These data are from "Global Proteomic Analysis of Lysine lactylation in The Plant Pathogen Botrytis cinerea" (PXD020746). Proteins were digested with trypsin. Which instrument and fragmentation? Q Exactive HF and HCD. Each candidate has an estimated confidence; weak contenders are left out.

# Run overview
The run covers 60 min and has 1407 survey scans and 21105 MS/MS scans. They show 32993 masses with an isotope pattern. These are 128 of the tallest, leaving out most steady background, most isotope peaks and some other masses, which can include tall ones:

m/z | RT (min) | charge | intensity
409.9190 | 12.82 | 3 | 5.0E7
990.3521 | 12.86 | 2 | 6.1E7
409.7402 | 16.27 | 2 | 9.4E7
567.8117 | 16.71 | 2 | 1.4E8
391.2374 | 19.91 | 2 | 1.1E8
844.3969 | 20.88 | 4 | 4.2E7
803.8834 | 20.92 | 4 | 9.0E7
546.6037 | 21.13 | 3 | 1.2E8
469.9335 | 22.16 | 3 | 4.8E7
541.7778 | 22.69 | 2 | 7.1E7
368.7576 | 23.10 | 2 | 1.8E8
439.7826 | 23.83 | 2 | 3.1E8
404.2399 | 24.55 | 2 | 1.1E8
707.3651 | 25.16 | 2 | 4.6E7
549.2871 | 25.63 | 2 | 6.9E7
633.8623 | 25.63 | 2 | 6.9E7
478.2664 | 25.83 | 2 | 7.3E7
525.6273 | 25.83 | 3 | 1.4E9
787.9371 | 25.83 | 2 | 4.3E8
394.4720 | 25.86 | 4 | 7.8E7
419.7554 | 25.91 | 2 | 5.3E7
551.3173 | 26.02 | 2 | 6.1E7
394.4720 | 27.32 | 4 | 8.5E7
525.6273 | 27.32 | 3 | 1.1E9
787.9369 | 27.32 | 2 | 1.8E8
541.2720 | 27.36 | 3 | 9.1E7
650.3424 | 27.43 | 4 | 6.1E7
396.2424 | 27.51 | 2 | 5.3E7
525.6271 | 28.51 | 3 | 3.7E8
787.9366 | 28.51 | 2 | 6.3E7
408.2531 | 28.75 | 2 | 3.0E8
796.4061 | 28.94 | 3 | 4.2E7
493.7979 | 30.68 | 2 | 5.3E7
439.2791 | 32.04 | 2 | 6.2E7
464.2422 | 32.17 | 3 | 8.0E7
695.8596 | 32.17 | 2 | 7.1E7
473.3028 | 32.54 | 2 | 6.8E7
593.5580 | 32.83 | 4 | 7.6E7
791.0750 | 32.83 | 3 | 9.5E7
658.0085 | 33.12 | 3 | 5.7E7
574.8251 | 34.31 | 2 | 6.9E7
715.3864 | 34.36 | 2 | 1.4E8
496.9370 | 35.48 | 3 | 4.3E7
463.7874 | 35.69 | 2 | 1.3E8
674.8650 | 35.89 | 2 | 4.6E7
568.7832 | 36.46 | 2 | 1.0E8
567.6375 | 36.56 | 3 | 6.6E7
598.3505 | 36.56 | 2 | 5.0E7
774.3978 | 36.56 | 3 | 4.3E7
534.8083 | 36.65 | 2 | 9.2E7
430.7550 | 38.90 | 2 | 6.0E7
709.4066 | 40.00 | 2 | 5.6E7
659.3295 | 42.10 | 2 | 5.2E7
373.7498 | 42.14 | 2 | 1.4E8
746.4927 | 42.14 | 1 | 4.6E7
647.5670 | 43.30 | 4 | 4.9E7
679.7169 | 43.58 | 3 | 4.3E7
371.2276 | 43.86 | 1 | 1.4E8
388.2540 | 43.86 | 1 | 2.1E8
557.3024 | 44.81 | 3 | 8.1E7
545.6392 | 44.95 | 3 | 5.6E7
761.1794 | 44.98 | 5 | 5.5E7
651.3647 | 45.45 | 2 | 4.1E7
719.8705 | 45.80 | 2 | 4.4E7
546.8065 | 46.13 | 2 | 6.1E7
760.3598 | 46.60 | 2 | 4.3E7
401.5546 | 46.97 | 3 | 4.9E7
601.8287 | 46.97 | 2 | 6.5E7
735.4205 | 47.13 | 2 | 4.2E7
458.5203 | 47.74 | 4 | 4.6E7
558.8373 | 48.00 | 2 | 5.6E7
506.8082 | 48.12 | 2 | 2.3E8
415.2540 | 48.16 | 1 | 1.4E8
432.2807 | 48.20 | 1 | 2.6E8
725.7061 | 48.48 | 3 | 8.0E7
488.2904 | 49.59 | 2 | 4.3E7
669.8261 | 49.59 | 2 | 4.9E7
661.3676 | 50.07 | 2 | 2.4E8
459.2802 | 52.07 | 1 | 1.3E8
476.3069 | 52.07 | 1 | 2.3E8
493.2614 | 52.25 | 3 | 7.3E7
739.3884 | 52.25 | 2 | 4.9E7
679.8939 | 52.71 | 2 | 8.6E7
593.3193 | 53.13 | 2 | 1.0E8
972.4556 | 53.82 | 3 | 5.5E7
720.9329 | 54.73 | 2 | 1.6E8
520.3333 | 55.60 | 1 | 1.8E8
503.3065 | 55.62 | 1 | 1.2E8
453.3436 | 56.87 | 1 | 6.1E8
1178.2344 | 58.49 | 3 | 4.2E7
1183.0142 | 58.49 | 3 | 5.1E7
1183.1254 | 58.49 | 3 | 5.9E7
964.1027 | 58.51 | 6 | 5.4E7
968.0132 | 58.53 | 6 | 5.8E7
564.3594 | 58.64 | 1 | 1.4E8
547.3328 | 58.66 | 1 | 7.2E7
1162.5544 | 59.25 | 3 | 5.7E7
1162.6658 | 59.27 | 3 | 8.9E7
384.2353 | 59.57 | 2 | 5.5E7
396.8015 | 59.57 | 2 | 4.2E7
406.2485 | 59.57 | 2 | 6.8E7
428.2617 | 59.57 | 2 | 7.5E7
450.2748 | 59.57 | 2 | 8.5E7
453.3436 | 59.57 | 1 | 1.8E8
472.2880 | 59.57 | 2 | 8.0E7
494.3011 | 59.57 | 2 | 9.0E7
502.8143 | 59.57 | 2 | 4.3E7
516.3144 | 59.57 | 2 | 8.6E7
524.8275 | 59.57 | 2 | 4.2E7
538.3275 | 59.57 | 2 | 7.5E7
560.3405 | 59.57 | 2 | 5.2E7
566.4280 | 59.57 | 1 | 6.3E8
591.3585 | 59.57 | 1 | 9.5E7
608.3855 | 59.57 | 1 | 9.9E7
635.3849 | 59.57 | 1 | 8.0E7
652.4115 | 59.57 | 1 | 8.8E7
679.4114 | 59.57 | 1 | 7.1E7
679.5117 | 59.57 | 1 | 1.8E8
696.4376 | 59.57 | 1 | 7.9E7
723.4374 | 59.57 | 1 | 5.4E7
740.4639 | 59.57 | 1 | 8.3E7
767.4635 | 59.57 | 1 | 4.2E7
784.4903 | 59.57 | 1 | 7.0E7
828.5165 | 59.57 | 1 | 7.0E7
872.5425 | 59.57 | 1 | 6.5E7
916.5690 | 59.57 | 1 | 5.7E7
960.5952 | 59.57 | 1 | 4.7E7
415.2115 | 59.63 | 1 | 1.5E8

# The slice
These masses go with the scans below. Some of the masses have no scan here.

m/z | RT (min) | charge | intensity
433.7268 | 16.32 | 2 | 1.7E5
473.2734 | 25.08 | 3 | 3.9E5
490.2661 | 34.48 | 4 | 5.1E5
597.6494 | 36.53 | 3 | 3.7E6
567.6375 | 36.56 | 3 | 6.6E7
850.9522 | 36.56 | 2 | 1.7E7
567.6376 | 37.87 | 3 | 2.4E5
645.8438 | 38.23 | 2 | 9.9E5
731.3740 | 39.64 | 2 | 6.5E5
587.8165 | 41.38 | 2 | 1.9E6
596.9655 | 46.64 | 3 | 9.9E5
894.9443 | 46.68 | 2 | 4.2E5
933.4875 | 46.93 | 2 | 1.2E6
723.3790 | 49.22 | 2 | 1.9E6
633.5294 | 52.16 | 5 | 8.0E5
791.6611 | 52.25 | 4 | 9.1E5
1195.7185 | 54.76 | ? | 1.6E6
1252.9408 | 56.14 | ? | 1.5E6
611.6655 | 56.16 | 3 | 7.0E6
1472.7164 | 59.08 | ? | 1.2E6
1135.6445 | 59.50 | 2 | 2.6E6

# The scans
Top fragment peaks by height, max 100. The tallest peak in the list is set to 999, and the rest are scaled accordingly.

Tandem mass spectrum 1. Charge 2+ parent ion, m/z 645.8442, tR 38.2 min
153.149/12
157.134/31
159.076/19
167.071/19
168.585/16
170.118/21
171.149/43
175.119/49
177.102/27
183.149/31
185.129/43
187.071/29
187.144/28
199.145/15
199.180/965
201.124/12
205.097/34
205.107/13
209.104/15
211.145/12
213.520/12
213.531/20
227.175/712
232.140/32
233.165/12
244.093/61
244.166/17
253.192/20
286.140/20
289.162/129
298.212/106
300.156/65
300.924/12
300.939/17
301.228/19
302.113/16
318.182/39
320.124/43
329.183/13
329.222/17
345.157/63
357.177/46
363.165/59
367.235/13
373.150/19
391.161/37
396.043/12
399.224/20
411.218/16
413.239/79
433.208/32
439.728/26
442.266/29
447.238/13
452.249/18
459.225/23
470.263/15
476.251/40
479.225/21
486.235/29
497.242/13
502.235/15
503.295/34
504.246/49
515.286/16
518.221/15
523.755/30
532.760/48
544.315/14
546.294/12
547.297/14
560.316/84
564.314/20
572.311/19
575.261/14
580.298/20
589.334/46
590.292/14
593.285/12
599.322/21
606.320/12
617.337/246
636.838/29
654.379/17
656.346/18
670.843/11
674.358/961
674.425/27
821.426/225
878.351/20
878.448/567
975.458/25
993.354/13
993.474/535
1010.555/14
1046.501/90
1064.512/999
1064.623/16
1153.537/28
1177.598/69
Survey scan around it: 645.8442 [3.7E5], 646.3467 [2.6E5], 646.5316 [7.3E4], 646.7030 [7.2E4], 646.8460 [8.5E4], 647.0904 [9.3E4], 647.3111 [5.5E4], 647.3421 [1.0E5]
Proposed peptides:
* LLADGFGGGK(+86.04)GGR 90%
Explained peaks:
- internal-LA-28, 157.134
- internal-AD-28, 159.076
- y1, 175.119
- internal-GF-28, 177.102
- internal-LA, 185.129
- internal-AD, 187.071
- a2, 199.180
- internal-GF, 205.097
- b2, 227.175
- y2, 232.140
- internal-ADG, 244.093
- y3, 289.162
- b3, 298.212
- internal-LAD, 300.156
- internal-DGF, 320.124
- internal-GGK(+86.04), 329.183
- internal-LADG, 357.177
- internal-ADGF, 391.161
- y8^2, 411.218
- b4, 413.239
- y9^2, 439.728
- a5, 442.266
- b5-18, 452.249
- b5, 470.263
- y10^2, 497.242
- y4, 503.295
- y11-18^2, 523.755
- y11^2, 532.760
- y5, 560.316
- y12-18^2, 580.298
- b6-18, 599.322
- p-18^2, 636.838
- b7-18, 656.346
- b7, 674.358
- y8, 821.426
- y9, 878.448
- y10-18, 975.458
- y10, 993.474
- y11-18, 1046.501
- y11, 1064.512
- y12, 1177.598

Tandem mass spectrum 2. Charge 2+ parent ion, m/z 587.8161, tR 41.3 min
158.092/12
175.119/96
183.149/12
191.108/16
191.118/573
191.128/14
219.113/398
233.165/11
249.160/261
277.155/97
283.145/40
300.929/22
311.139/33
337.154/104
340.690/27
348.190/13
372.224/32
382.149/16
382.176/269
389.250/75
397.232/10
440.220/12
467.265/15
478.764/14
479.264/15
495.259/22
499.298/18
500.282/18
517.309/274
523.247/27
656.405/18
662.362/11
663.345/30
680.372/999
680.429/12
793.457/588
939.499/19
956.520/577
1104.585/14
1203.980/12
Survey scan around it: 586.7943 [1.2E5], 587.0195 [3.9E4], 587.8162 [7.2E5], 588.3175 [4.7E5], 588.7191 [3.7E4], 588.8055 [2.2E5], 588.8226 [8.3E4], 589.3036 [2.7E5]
Proposed peptides:
* AFYLYQK(+86.04)R 90%
Explained peaks:
- y1-17, 158.092
- y1, 175.119
- a2, 191.118
- b2, 219.113
- internal-YL-28, 249.160
- internal-YL, 277.155
- internal-FY-28, 283.145
- internal-FY, 311.139
- y4^2, 340.690
- y2-17, 372.224
- b3, 382.176
- y2, 389.250
- y5^2, 397.232
- internal-YLY, 440.220
- a4, 467.265
- y6^2, 478.764
- y6^2 iso1, 479.264
- b4, 495.259
- y3-18, 499.298
- y3-17, 500.282
- y3, 517.309
- y4-18, 662.362
- y4-17, 663.345
- y4, 680.372
- y5, 793.457
- y6-17, 939.499
- y6, 956.520

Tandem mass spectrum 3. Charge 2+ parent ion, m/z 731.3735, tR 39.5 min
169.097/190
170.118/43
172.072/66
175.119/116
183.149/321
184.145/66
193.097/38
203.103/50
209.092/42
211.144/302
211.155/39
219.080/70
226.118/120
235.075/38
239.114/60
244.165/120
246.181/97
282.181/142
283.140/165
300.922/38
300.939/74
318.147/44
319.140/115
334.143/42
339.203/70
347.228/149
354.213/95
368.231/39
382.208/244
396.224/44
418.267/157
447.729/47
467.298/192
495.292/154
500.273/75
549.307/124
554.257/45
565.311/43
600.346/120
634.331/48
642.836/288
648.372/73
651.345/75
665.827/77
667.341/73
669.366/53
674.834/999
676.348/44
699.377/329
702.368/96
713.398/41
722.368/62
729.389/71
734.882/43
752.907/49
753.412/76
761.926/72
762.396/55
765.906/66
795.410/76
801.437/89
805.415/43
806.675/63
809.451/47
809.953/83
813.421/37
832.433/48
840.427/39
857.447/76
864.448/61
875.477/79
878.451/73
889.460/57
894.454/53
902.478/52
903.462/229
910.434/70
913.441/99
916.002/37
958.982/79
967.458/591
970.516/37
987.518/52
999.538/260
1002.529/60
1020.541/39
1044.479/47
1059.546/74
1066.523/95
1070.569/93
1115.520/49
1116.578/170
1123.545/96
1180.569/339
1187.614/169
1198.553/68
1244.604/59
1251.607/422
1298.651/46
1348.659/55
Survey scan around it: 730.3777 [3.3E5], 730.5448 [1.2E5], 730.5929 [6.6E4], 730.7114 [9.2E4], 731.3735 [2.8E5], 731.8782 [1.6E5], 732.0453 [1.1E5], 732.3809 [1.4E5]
Proposed peptides:
* LPAGGVGDM(+15.99)VMATVK 99%
Explained peaks:
- internal-PA, 169.097
- a2, 183.149
- b2, 211.144
- internal-PAG, 226.118
- y2, 246.181
- b3, 282.181
- internal-PAGG, 283.140
- b4, 339.203
- y3, 347.228
- a5, 368.231
- internal-PAGGV, 382.208
- b5, 396.224
- y4, 418.267
- a6, 467.298
- b6, 495.292
- y5, 549.307
- y14-64^2, 642.836
- y6, 648.372
- y14-18^2, 665.827
- b8, 667.341
- y14^2, 674.834
- p-64^2, 699.377
- p-18^2, 722.368
- y7, 795.410
- y9-64, 903.462
- y8, 910.434
- b10, 913.441
- y9, 967.458
- y10-64, 1002.529
- b11, 1044.479
- y11-64, 1059.546
- y10, 1066.523
- b12, 1115.520
- y12-64, 1116.578
- y11, 1123.545
- y12, 1180.569
- y13-64, 1187.614
- b13-18, 1198.553
- y13, 1251.607
- y14, 1348.659

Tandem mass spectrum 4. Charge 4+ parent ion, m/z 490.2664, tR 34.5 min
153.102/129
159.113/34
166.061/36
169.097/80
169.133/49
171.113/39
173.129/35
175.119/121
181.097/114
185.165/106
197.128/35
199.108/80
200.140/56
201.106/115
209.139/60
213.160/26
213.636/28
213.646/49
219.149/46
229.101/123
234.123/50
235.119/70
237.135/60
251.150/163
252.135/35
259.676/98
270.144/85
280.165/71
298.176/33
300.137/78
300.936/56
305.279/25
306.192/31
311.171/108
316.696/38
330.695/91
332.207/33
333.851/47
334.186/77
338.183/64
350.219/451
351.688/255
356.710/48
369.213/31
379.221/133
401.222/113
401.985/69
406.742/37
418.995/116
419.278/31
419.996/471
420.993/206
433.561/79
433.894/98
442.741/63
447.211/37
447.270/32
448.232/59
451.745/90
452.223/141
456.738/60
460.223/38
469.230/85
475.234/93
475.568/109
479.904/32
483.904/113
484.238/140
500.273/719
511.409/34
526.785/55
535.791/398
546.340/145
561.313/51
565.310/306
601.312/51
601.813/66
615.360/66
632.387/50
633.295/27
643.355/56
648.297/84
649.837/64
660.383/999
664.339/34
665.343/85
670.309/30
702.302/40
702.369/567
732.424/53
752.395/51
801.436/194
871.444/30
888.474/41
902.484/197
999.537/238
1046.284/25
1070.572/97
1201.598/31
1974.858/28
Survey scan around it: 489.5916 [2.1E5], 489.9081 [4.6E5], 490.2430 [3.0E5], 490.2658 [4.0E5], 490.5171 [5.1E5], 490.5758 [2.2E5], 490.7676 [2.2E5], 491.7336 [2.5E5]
Proposed peptides:
* VLHPVNPMAPTVHLNYR 99%
Explained peaks:
- internal-AP, 169.097
- internal-PV-28, 169.133
- internal-PT-28, 171.113
- y1, 175.119
- internal-PT-18, 181.097
- a2, 185.165
- internal-PV, 197.128
- internal-PT, 199.108
- internal-PM-28, 201.106
- internal-VH-28, 209.139
- b2, 213.160
- internal-PM, 229.101
- internal-HP, 235.119
- internal-VH, 237.135
- internal-LH, 251.150
- internal-APT-18, 252.135
- internal-APT, 270.144
- internal-PTV-18, 280.165
- internal-PTV, 298.176
- internal-PMA, 300.137
- internal-PVN, 311.171
- b6^2, 330.695
- b3-18, 332.207
- y8^3, 333.851
- internal-HPV, 334.186
- y2, 338.183
- b3, 350.219
- y5^2, 351.688
- internal-APTV, 369.213
- b7^2, 379.221
- y6^2, 401.222
- a4, 419.278
- y11^3, 433.561
- y11^3 iso1, 433.894
- y7-18^2, 442.741
- b4, 447.270
- internal-HPVN, 448.232
- y7^2, 451.745
- y3, 452.223
- y8^2, 500.273
- y9-18^2, 526.785
- y9^2, 535.791
- b5, 546.340
- y4, 565.310
- y10^2, 601.312
- y10^2 iso1, 601.813
- a6, 632.387
- b6-17, 643.355
- y11^2, 649.837
- b6, 660.383
- y5, 702.369
- y6, 801.436
- b8-17, 871.444
- b8, 888.474
- y7, 902.484
- y8, 999.537
- y9, 1070.572

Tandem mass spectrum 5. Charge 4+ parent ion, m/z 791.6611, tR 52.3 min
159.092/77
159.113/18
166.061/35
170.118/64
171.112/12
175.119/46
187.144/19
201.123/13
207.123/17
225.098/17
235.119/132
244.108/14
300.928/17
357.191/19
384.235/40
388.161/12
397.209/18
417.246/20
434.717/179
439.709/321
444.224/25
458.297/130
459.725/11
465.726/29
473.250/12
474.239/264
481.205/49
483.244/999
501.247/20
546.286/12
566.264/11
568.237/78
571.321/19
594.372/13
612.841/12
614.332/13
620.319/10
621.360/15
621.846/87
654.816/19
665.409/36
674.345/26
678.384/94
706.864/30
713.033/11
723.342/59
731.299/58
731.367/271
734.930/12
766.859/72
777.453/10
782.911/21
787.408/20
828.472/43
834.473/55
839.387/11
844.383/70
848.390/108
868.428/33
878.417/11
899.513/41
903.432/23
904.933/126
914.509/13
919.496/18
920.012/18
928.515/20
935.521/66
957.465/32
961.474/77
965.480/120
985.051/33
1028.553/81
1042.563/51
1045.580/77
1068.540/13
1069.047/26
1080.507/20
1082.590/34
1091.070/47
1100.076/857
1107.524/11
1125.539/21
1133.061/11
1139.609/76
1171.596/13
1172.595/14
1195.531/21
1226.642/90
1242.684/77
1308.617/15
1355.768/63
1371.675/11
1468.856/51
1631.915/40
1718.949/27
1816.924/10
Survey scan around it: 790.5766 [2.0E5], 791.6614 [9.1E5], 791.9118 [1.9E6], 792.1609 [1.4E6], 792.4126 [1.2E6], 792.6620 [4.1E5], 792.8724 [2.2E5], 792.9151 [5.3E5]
Proposed peptides:
* LNRPLAYAEK(+86.04)ILYSHLDDPHGQEIER 90%
Explained peaks:
- y1, 175.119
- internal-PH-28, 207.123
- internal-SH, 225.098
- internal-PH, 235.119
- b3, 384.235
- internal-YSH, 388.161
- y3, 417.246
- y7^2, 434.717
- y8-18^2, 474.239
- internal-HLDD, 481.205
- y8^2, 483.244
- internal-LYSH, 501.247
- y4, 546.286
- b5, 594.372
- b10-18^2, 612.841
- b10^2, 621.846
- y11^2, 654.816
- b6, 665.409
- y5, 674.345
- b11^2, 678.384
- y12^2, 723.342
- y6, 731.367
- b12^2, 734.930
- y13^2, 766.859
- p-17^4, 787.408
- b7, 828.472
- y14-18^2, 839.387
- y14^2, 848.390
- y7, 868.428
- b8, 899.513
- y15^2, 904.933
- b15-18^2, 919.496
- b15^2, 928.515
- y16^2, 961.474
- y8, 965.480
- b16^2, 985.051
- b9, 1028.553
- b17^2, 1042.563
- y17^2, 1068.540
- y17^2 iso1, 1069.047
- y9, 1080.507
- b18-18^2, 1091.070
- b18^2, 1100.076
- y18^2, 1133.061
- y10, 1195.531
- b10, 1242.684
- y11, 1308.617
- b11, 1355.768
- b12, 1468.856
- b13, 1631.915
- b14, 1718.949

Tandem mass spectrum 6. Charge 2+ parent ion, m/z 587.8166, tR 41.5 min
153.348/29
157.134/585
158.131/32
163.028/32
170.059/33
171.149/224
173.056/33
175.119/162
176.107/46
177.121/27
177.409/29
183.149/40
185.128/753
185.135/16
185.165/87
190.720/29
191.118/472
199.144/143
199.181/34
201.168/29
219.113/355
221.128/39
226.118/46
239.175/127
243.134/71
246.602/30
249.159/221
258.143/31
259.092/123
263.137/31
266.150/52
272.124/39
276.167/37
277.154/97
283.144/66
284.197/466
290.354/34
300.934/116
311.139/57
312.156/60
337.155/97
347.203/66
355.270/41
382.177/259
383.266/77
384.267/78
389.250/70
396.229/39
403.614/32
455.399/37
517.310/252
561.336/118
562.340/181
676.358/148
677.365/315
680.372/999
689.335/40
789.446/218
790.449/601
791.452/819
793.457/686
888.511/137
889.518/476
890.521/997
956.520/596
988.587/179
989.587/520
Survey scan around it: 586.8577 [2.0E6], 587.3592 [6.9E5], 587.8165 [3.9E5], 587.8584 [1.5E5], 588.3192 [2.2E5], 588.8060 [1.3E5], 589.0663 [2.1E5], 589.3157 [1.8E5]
The same precursor as scan 2 and at about the same time. The peaks in common include scan 2's b2, b3, y1, y2, y3, y4, y5 and y6.
Proposed peptides:
* AFYLYQK(+86.04)R 90%
Explained peaks:
- y1, 175.119
- a2, 191.118
- b2, 219.113
- b3, 382.177
- y2, 389.250
- y3, 517.310
- y4, 680.372
- y5, 793.457
- y6, 956.520

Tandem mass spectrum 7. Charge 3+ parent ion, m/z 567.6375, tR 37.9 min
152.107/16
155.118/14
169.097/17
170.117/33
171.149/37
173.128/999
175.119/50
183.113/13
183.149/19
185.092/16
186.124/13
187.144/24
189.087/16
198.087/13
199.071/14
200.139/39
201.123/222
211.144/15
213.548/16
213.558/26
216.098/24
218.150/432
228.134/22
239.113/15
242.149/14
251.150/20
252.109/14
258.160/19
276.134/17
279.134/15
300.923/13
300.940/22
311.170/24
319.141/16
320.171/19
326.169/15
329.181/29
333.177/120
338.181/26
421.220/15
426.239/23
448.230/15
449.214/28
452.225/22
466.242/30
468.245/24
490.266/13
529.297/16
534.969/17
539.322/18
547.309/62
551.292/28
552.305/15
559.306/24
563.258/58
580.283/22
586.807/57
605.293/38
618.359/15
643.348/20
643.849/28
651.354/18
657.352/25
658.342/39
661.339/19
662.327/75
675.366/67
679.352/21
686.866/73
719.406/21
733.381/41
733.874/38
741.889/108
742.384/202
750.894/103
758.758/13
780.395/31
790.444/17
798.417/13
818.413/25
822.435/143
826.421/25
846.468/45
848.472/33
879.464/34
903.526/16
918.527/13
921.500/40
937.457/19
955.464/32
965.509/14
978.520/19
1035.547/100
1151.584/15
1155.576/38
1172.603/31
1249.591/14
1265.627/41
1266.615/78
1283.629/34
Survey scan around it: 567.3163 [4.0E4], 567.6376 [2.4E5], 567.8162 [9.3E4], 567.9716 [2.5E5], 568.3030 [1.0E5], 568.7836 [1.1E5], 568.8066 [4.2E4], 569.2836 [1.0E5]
Proposed peptides:
* SLQSLHNVFQK(+86.04)DAK 90%
Explained peaks:
- a2, 173.128
- b2-18, 183.113
- internal-QS-18, 198.087
- y2-18, 200.139
- b2, 201.123
- internal-QS, 216.098
- y2, 218.150
- internal-LQ, 242.149
- internal-LH, 251.150
- internal-HN, 252.109
- internal-FQ, 276.134
- b3-18, 311.170
- internal-SLH-18, 320.171
- b3, 329.181
- y3, 333.177
- internal-SLH, 338.181
- internal-SLHN, 452.225
- internal-QSLH, 466.242
- internal-FQK(+86.04), 490.266
- b5, 529.297
- y4, 547.309
- y9^2, 586.807
- internal-FQK(+86.04)D, 605.293
- y10^2, 643.348
- y10^2 iso1, 643.849
- y5-18, 657.352
- y5-17, 658.342
- y5, 675.366
- y11^2, 686.866
- b12-18^2, 733.381
- y12-18^2, 741.889
- b12^2, 742.384
- y12^2, 750.894
- b7, 780.395
- y6, 822.435
- b8, 879.464
- y7, 921.500
- y8, 1035.547
- y9-17, 1155.576
- y9, 1172.603

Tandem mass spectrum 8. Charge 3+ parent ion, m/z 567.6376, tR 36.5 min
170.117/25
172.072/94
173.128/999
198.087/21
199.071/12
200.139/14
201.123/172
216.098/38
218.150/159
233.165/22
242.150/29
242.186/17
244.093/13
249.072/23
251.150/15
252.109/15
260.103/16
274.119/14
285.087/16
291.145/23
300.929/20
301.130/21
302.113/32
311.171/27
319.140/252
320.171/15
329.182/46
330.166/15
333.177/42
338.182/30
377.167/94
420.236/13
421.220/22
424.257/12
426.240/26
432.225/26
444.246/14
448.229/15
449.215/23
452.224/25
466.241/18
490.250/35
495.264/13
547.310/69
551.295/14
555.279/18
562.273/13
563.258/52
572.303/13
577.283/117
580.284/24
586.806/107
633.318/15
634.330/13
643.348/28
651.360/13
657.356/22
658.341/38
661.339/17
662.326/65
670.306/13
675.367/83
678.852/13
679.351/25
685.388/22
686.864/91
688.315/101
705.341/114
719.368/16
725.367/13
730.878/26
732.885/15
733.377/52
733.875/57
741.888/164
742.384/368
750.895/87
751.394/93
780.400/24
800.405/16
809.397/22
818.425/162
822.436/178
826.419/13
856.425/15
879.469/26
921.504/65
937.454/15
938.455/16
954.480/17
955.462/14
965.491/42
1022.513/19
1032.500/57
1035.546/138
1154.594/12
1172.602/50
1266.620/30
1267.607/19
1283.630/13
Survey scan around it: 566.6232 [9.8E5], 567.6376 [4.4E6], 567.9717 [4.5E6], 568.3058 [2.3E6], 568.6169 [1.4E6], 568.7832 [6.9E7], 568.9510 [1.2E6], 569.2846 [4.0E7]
Same precursor as scan 7. Shared peaks include that scan's y6, y7, y8, y9, y9^2, y10^2, y11^2 and y12^2.
Proposed peptides:
* SLQSLHNVFQK(+86.04)DAK 90%
Explained peaks:
- a2, 173.128
- internal-QS-18, 198.087
- y2-18, 200.139
- b2, 201.123
- internal-QS, 216.098
- y2, 218.150
- internal-LQ, 242.150
- internal-LH, 251.150
- internal-HN, 252.109
- b3-18, 311.171
- internal-SLH-18, 320.171
- b3, 329.182
- internal-K(+86.04)D, 330.166
- y3, 333.177
- internal-SLH, 338.182
- internal-SLHN, 452.224
- internal-QSLH, 466.241
- y4, 547.310
- y9^2, 586.806
- y10^2, 643.348
- y5-18, 657.356
- y5-17, 658.341
- y5, 675.367
- y11^2, 686.864
- b12-18^2, 733.377
- b12-18^2 iso1, 733.875
- y12-18^2, 741.888
- b12^2, 742.384
- y12^2, 750.895
- y12^2 iso1, 751.394
- b7, 780.400
- y6, 822.436
- b8, 879.469
- y7, 921.504
- y8, 1035.546
- b10, 1154.594
- y9, 1172.602

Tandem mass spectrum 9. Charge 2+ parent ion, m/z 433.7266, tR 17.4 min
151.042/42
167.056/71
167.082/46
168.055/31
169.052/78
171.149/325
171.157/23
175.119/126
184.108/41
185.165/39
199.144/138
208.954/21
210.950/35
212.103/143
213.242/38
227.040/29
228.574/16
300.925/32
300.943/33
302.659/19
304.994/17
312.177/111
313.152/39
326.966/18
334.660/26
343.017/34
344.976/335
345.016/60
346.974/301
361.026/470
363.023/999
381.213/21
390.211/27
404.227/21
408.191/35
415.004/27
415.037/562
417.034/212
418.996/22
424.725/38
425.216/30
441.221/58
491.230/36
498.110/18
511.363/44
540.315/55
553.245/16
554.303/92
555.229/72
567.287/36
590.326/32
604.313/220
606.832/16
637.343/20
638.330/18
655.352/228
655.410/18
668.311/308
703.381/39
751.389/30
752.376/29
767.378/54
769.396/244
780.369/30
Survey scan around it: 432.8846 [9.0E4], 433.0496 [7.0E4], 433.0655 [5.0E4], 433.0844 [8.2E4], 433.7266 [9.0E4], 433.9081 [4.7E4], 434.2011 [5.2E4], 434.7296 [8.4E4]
Proposed peptides:
* PNTLEHR 99%
Explained peaks:
- y1, 175.119
- a2, 184.108
- b2, 212.103
- y2, 312.177
- b3, 313.152
- p-18^2, 424.725
- p-17^2, 425.216
- y3, 441.221
- y4, 554.303
- y5-18, 637.343
- y5-17, 638.330
- y5, 655.352
- y6-18, 751.389
- y6-17, 752.376
- y6, 769.396

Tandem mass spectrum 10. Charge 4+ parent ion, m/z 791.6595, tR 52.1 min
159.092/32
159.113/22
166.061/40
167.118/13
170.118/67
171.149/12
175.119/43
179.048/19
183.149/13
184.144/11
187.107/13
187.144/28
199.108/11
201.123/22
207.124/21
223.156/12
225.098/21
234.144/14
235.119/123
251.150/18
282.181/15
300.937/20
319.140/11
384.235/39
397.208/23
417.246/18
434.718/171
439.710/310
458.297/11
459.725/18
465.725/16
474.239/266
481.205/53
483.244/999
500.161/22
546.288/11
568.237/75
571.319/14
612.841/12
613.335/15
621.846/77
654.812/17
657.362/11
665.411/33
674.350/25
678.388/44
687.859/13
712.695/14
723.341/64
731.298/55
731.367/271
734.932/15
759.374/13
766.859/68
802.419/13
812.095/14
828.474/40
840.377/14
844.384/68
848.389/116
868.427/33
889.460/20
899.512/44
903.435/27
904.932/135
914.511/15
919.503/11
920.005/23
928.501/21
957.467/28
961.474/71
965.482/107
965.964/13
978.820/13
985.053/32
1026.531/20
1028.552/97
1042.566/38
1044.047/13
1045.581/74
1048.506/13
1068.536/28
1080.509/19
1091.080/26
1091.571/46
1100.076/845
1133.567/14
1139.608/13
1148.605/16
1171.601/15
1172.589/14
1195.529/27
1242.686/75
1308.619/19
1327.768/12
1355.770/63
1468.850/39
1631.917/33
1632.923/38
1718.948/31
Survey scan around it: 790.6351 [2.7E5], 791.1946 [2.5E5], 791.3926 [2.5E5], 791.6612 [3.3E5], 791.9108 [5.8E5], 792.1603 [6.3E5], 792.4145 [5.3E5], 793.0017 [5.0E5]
Same precursor as scan 5 and at about the same time. The peaks in common include that scan's y11, y11^2, y12^2, y13^2, y14^2, y15^2, y16^2 and y17^2.
Proposed peptides:
* LNRPLAYAEK(+86.04)ILYSHLDDPHGQEIER 90%
Explained peaks:
- y1, 175.119
- internal-PH-28, 207.124
- internal-HL-28, 223.156
- internal-SH, 225.098
- internal-PH, 235.119
- internal-HL, 251.150
- internal-PLA, 282.181
- b3, 384.235
- y3, 417.246
- y7^2, 434.718
- y8-18^2, 474.239
- internal-HLDD, 481.205
- y8^2, 483.244
- y4, 546.288
- b10-18^2, 612.841
- b10-17^2, 613.335
- b10^2, 621.846
- y11^2, 654.812
- b6, 665.411
- y5, 674.350
- b11^2, 678.388
- y17^3, 712.695
- y12^2, 723.341
- y6, 731.367
- b12^2, 734.932
- y13^2, 766.859
- b7, 828.474
- y14^2, 848.389
- y7, 868.427
- b8, 899.512
- y15^2, 904.932
- b15-18^2, 919.503
- b15-18^2 iso1, 920.005
- b15^2, 928.501
- y16^2, 961.474
- y8, 965.482
- b16^2, 985.053
- b9, 1028.552
- b17^2, 1042.566
- y17^2, 1068.536
- y9, 1080.509
- b18-18^2, 1091.080
- b18-17^2, 1091.571
- b18^2, 1100.076
- b19-18^2, 1139.608
- b19^2, 1148.605
- y10, 1195.529
- b10, 1242.686
- y11, 1308.619
- a11, 1327.768
- b11, 1355.770
- b12, 1468.850
- b13, 1631.917
- b13 iso1, 1632.923
- b14, 1718.948

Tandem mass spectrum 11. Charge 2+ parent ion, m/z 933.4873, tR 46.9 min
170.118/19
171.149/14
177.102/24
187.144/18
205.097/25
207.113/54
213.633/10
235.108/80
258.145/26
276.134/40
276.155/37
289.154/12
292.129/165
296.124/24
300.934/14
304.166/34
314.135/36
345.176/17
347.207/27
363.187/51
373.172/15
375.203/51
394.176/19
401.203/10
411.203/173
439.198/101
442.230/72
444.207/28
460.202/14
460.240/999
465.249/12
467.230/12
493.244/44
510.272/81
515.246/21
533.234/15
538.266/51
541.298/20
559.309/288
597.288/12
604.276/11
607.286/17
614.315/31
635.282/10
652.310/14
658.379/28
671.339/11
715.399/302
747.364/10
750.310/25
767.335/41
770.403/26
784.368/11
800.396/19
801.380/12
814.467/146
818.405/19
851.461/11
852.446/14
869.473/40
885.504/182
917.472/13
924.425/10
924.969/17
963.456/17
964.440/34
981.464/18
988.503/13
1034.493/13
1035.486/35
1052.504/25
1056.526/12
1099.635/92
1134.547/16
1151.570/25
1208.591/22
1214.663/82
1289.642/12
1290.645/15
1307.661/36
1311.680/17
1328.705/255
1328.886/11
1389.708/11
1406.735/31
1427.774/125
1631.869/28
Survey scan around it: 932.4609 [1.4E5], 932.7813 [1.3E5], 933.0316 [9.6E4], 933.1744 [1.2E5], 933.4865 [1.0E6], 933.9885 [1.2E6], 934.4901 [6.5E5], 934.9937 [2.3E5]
Proposed peptides:
* YAGFVNDK(+86.04)AVGVVPSEK 90%
Explained peaks:
- internal-GF-28, 177.102
- internal-GF, 205.097
- a2, 207.113
- b2, 235.108
- y2-18, 258.145
- internal-AGF, 276.134
- y2, 276.155
- b3, 292.129
- internal-PSE-18, 296.124
- internal-GFV, 304.166
- internal-PSE, 314.135
- y3-18, 345.176
- y3, 363.187
- internal-AGFV, 375.203
- internal-DK(+86.04)A, 401.203
- a4, 411.203
- b4, 439.198
- y4-18, 442.230
- internal-NDK(+86.04), 444.207
- y4, 460.240
- a5, 510.272
- internal-NDK(+86.04)A, 515.246
- b5, 538.266
- y5-18, 541.298
- y5, 559.309
- b6-17, 635.282
- b6, 652.310
- y6, 658.379
- y7, 715.399
- b7-17, 750.310
- b7, 767.335
- y8, 814.467
- y9, 885.504
- p-17^2, 924.969
- b8-18, 963.456
- b8-17, 964.440
- b8, 981.464
- b9-18, 1034.493
- b9-17, 1035.486
- b9, 1052.504
- y10, 1099.635
- b10-17, 1134.547
- b10, 1151.570
- b11, 1208.591
- y11, 1214.663
- b12-18, 1289.642
- b12-17, 1290.645
- b12, 1307.661
- y12-17, 1311.680
- y12, 1328.705
- b13-17, 1389.708
- b13, 1406.735
- y13, 1427.774
- y15, 1631.869

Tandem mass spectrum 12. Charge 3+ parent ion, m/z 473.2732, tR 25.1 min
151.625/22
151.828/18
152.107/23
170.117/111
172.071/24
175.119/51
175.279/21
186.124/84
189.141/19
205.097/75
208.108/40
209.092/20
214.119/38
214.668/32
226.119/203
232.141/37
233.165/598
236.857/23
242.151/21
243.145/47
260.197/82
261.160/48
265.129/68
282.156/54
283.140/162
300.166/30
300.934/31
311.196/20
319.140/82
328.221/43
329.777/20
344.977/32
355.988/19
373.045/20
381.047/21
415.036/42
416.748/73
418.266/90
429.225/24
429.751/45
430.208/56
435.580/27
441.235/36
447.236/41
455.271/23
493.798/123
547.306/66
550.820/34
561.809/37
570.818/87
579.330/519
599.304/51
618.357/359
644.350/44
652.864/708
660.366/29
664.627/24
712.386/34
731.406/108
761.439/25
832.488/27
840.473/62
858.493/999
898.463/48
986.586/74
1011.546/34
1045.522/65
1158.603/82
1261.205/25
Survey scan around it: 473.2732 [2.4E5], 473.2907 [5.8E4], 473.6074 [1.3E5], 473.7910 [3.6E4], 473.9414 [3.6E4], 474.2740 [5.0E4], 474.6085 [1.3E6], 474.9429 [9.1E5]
Proposed peptides:
* IFGNKPK(+86.04)ESALK 90%
Explained peaks:
- internal-GN, 172.071
- internal-FG, 205.097
- a2, 233.165
- internal-NK, 243.145
- y2, 260.197
- b2, 261.160
- internal-GNK, 300.166
- internal-FGN, 319.140
- y4, 418.266
- y7^2, 429.751
- y11^3, 435.580
- internal-PK(+86.04)E, 441.235
- internal-FGNK, 447.236
- y8^2, 493.798
- y5, 547.306
- y9^2, 550.820
- y10-17^2, 570.818
- y10^2, 579.330
- internal-PK(+86.04)ESA, 599.304
- y11-17^2, 644.350
- y11^2, 652.864
- internal-PK(+86.04)ESAL, 712.386
- y6, 761.439
- y7, 858.493
- y8, 986.586

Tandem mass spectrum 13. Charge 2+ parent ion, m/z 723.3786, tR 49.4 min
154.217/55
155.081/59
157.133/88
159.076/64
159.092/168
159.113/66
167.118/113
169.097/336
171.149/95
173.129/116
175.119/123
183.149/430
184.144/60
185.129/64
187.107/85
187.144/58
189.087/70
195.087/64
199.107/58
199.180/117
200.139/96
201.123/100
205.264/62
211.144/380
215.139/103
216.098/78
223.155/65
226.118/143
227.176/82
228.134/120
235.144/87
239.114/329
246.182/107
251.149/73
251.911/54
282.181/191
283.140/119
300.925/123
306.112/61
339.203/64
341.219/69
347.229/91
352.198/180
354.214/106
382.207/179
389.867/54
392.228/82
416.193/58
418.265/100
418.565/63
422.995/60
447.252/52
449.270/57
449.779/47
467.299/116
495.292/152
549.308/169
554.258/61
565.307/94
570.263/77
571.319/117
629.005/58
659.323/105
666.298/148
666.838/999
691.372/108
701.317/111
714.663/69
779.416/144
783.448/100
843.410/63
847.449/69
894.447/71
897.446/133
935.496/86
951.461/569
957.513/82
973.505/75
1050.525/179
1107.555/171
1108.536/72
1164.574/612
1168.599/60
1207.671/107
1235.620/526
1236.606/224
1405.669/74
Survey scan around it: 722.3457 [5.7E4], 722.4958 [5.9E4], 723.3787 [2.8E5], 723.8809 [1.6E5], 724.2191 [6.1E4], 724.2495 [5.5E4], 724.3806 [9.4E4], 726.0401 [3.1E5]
Against scan 3, the neutral mass is about 15.99 Da lighter. The peaks in common include that scan's b2, b3, b4, b6, y2, y3, y4 and y5. Moved by the same mass: scan 3's b10 to 897.446, y7 to 779.416, y8 to 894.447, y9 to 951.461, y10 to 1050.525.
Proposed peptides:
* LPAGGVGDMVMATVK 99%
Explained peaks:
- internal-PA, 169.097
- internal-TV-28, 173.129
- a2, 183.149
- internal-TV, 201.123
- b2, 211.144
- internal-PAG, 226.118
- y2, 246.182
- b3, 282.181
- internal-PAGG, 283.140
- b4, 339.203
- y3, 347.229
- internal-PAGGV, 382.207
- y4, 418.265
- a6, 467.299
- b6, 495.292
- y5, 549.308
- y14^2, 666.838
- y7, 779.416
- y8, 894.447
- b10, 897.446
- y9, 951.461
- y10, 1050.525
- y11, 1107.555
- y12, 1164.574
- y13, 1235.620

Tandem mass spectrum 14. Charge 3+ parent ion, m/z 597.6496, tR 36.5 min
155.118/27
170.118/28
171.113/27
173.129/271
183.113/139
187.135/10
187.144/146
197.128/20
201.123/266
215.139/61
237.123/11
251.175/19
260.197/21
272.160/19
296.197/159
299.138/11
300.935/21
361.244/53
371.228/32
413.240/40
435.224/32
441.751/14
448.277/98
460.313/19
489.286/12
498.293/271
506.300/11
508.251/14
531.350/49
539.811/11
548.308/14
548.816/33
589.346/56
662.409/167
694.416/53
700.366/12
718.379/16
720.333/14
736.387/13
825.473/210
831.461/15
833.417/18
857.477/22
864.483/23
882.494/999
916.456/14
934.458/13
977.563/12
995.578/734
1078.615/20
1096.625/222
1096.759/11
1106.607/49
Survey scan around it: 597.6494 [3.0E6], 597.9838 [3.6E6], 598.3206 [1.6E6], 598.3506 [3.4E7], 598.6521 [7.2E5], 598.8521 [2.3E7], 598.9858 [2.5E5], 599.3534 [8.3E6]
Proposed peptides:
* IQHEPDLTYYAVK(+86.04)K 30%
* IQHEPDLTYYAVKK(+86.04) 10%
* other 60%
Explained peaks (top candidate):
- y2, 361.244
- y3, 460.313
- b4, 508.251
- y4, 531.350
- y5, 694.416
- b6, 720.333
- b7, 833.417
- y6, 857.477
- b8-18, 916.456
- b8, 934.458

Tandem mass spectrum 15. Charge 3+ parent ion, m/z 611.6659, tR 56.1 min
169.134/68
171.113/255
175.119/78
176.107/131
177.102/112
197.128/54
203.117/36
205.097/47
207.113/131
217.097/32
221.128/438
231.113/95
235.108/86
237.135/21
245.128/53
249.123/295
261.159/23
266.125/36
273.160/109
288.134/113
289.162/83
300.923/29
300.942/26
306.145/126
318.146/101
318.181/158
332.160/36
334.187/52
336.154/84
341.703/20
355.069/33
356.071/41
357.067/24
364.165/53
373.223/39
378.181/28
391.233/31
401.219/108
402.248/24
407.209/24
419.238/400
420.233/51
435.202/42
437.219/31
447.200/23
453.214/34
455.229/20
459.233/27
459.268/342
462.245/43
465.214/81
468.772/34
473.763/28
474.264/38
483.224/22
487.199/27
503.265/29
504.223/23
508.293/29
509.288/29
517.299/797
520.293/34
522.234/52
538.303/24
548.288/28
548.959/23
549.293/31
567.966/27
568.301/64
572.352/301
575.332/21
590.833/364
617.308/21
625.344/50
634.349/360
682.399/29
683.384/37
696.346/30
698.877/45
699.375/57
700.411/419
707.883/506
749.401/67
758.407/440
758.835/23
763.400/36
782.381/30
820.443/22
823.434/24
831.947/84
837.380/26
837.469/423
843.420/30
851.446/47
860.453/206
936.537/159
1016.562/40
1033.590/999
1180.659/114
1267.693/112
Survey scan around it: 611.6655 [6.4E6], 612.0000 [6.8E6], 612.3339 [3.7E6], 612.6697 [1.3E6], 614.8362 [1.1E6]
Proposed peptides:
* LGFTFSFPVHQIGINR 99%
Explained peaks:
- internal-PV-28, 169.134
- b2, 171.113
- y1, 175.119
- internal-GF-28, 177.102
- internal-PV, 197.128
- internal-GF, 205.097
- internal-FS-28, 207.113
- internal-FS-18, 217.097
- internal-FT-28, 221.128
- internal-FT-18, 231.113
- internal-FS, 235.108
- internal-VH, 237.135
- internal-FP, 245.128
- internal-FT, 249.123
- internal-HQ, 266.125
- internal-GFT-18, 288.134
- y2, 289.162
- internal-GFT, 306.145
- internal-TFS-18, 318.146
- b3, 318.181
- internal-SFP, 332.160
- internal-PVH, 334.187
- internal-TFS, 336.154
- b4-18, 401.219
- y3, 402.248
- y7^2, 419.238
- internal-GFTF, 453.214
- y4, 459.268
- internal-PVHQ, 462.245
- y8^2, 468.772
- internal-FTFS, 483.224
- y9^2, 517.299
- b5-18, 548.288
- y5, 572.352
- internal-PVHQI, 575.332
- y10^2, 590.833
- y11-18^2, 625.344
- y11^2, 634.349
- y6-17, 683.384
- y12-18^2, 698.877
- y12-17^2, 699.375
- y6, 700.411
- y12^2, 707.883
- y13-18^2, 749.401
- y13^2, 758.407
- b7-18, 782.381
- y7-17, 820.443
- y14-17^2, 823.434
- y14^2, 831.947
- y7, 837.469
- y15-18^2, 851.446
- y15^2, 860.453
- y8, 936.537
- y9-17, 1016.562
- y9, 1033.590
- y10, 1180.659
- y11, 1267.693

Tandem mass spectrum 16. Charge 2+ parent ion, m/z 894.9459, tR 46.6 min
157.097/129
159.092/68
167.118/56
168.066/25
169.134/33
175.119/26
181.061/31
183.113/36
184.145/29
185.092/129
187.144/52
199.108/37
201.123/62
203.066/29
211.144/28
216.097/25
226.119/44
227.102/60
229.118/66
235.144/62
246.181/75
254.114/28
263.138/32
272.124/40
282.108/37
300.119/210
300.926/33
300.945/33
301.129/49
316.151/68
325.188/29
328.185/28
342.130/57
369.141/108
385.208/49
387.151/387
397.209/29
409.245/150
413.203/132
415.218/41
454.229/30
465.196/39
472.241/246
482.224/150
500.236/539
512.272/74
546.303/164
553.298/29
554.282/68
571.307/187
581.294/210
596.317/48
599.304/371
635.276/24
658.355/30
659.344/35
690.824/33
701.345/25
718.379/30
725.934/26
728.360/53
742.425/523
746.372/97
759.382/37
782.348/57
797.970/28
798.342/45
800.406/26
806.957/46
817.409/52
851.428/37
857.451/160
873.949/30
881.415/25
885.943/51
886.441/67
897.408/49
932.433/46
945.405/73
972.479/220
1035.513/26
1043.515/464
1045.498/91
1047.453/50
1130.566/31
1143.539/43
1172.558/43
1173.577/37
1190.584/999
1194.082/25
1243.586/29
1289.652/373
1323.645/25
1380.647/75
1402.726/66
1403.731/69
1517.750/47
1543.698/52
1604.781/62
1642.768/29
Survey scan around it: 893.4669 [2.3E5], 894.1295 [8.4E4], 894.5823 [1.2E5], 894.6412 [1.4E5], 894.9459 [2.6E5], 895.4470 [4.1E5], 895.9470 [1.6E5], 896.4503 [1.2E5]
Proposed peptides:
* SPSDLVFADDPVHYVK 99%
Explained peaks:
- a2, 157.097
- b2, 185.092
- internal-DL-28, 201.123
- internal-SD, 203.066
- internal-DL, 229.118
- internal-YV-28, 235.144
- y2, 246.181
- b3-18, 254.114
- internal-YV, 263.138
- b3, 272.124
- internal-PSD-18, 282.108
- internal-PSD, 300.119
- internal-HY, 301.129
- internal-SDL, 316.151
- internal-DLV, 328.185
- b4-18, 369.141
- b4, 387.151
- y3, 409.245
- internal-PSDL, 413.203
- internal-SDLV, 415.218
- a5, 472.241
- b5-18, 482.224
- b5, 500.236
- internal-PSDLV, 512.272
- y4, 546.303
- a6, 571.307
- b6-18, 581.294
- internal-PVHYV, 596.317
- b6, 599.304
- internal-PSDLVF, 659.344
- b13^2, 690.824
- a7, 718.379
- b7-18, 728.360
- y6, 742.425
- b7, 746.372
- y13^2, 759.382
- b8, 817.409
- y15^2, 851.428
- y7, 857.451
- p-18^2, 885.943
- p-18^2 iso1, 886.441
- b9, 932.433
- y8, 972.479
- y9, 1043.515
- b10, 1047.453
- y10, 1190.584
- b12, 1243.586
- y11, 1289.652
- b13, 1380.647
- y12, 1402.726
- y12 iso1, 1403.731
- y13, 1517.750
- b14, 1543.698
- y14, 1604.781
- b15, 1642.768

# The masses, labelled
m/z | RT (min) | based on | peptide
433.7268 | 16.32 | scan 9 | PNTLEHR
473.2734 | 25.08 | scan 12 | IFGNKPK(+86.04)ESALK
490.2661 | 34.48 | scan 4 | VLHPVNPMAPTVHLNYR
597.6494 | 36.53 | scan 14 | IQHEPDLTYYAVK(+86.04)K (only a guess)
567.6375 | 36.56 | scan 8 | SLQSLHNVFQK(+86.04)DAK
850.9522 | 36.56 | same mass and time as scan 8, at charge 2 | SLQSLHNVFQK(+86.04)DAK
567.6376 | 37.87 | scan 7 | SLQSLHNVFQK(+86.04)DAK
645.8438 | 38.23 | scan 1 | LLADGFGGGK(+86.04)GGR
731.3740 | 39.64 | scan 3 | LPAGGVGDM(+15.99)VMATVK
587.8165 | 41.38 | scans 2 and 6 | AFYLYQK(+86.04)R
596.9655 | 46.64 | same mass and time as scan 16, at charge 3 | SPSDLVFADDPVHYVK
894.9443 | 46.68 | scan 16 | SPSDLVFADDPVHYVK
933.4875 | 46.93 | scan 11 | YAGFVNDK(+86.04)AVGVVPSEK
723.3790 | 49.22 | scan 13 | LPAGGVGDMVMATVK
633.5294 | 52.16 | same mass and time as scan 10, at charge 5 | LNRPLAYAEK(+86.04)ILYSHLDDPHGQEIER
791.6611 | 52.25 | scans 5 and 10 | LNRPLAYAEK(+86.04)ILYSHLDDPHGQEIER
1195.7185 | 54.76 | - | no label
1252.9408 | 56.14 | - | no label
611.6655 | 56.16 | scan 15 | LGFTFSFPVHQIGINR
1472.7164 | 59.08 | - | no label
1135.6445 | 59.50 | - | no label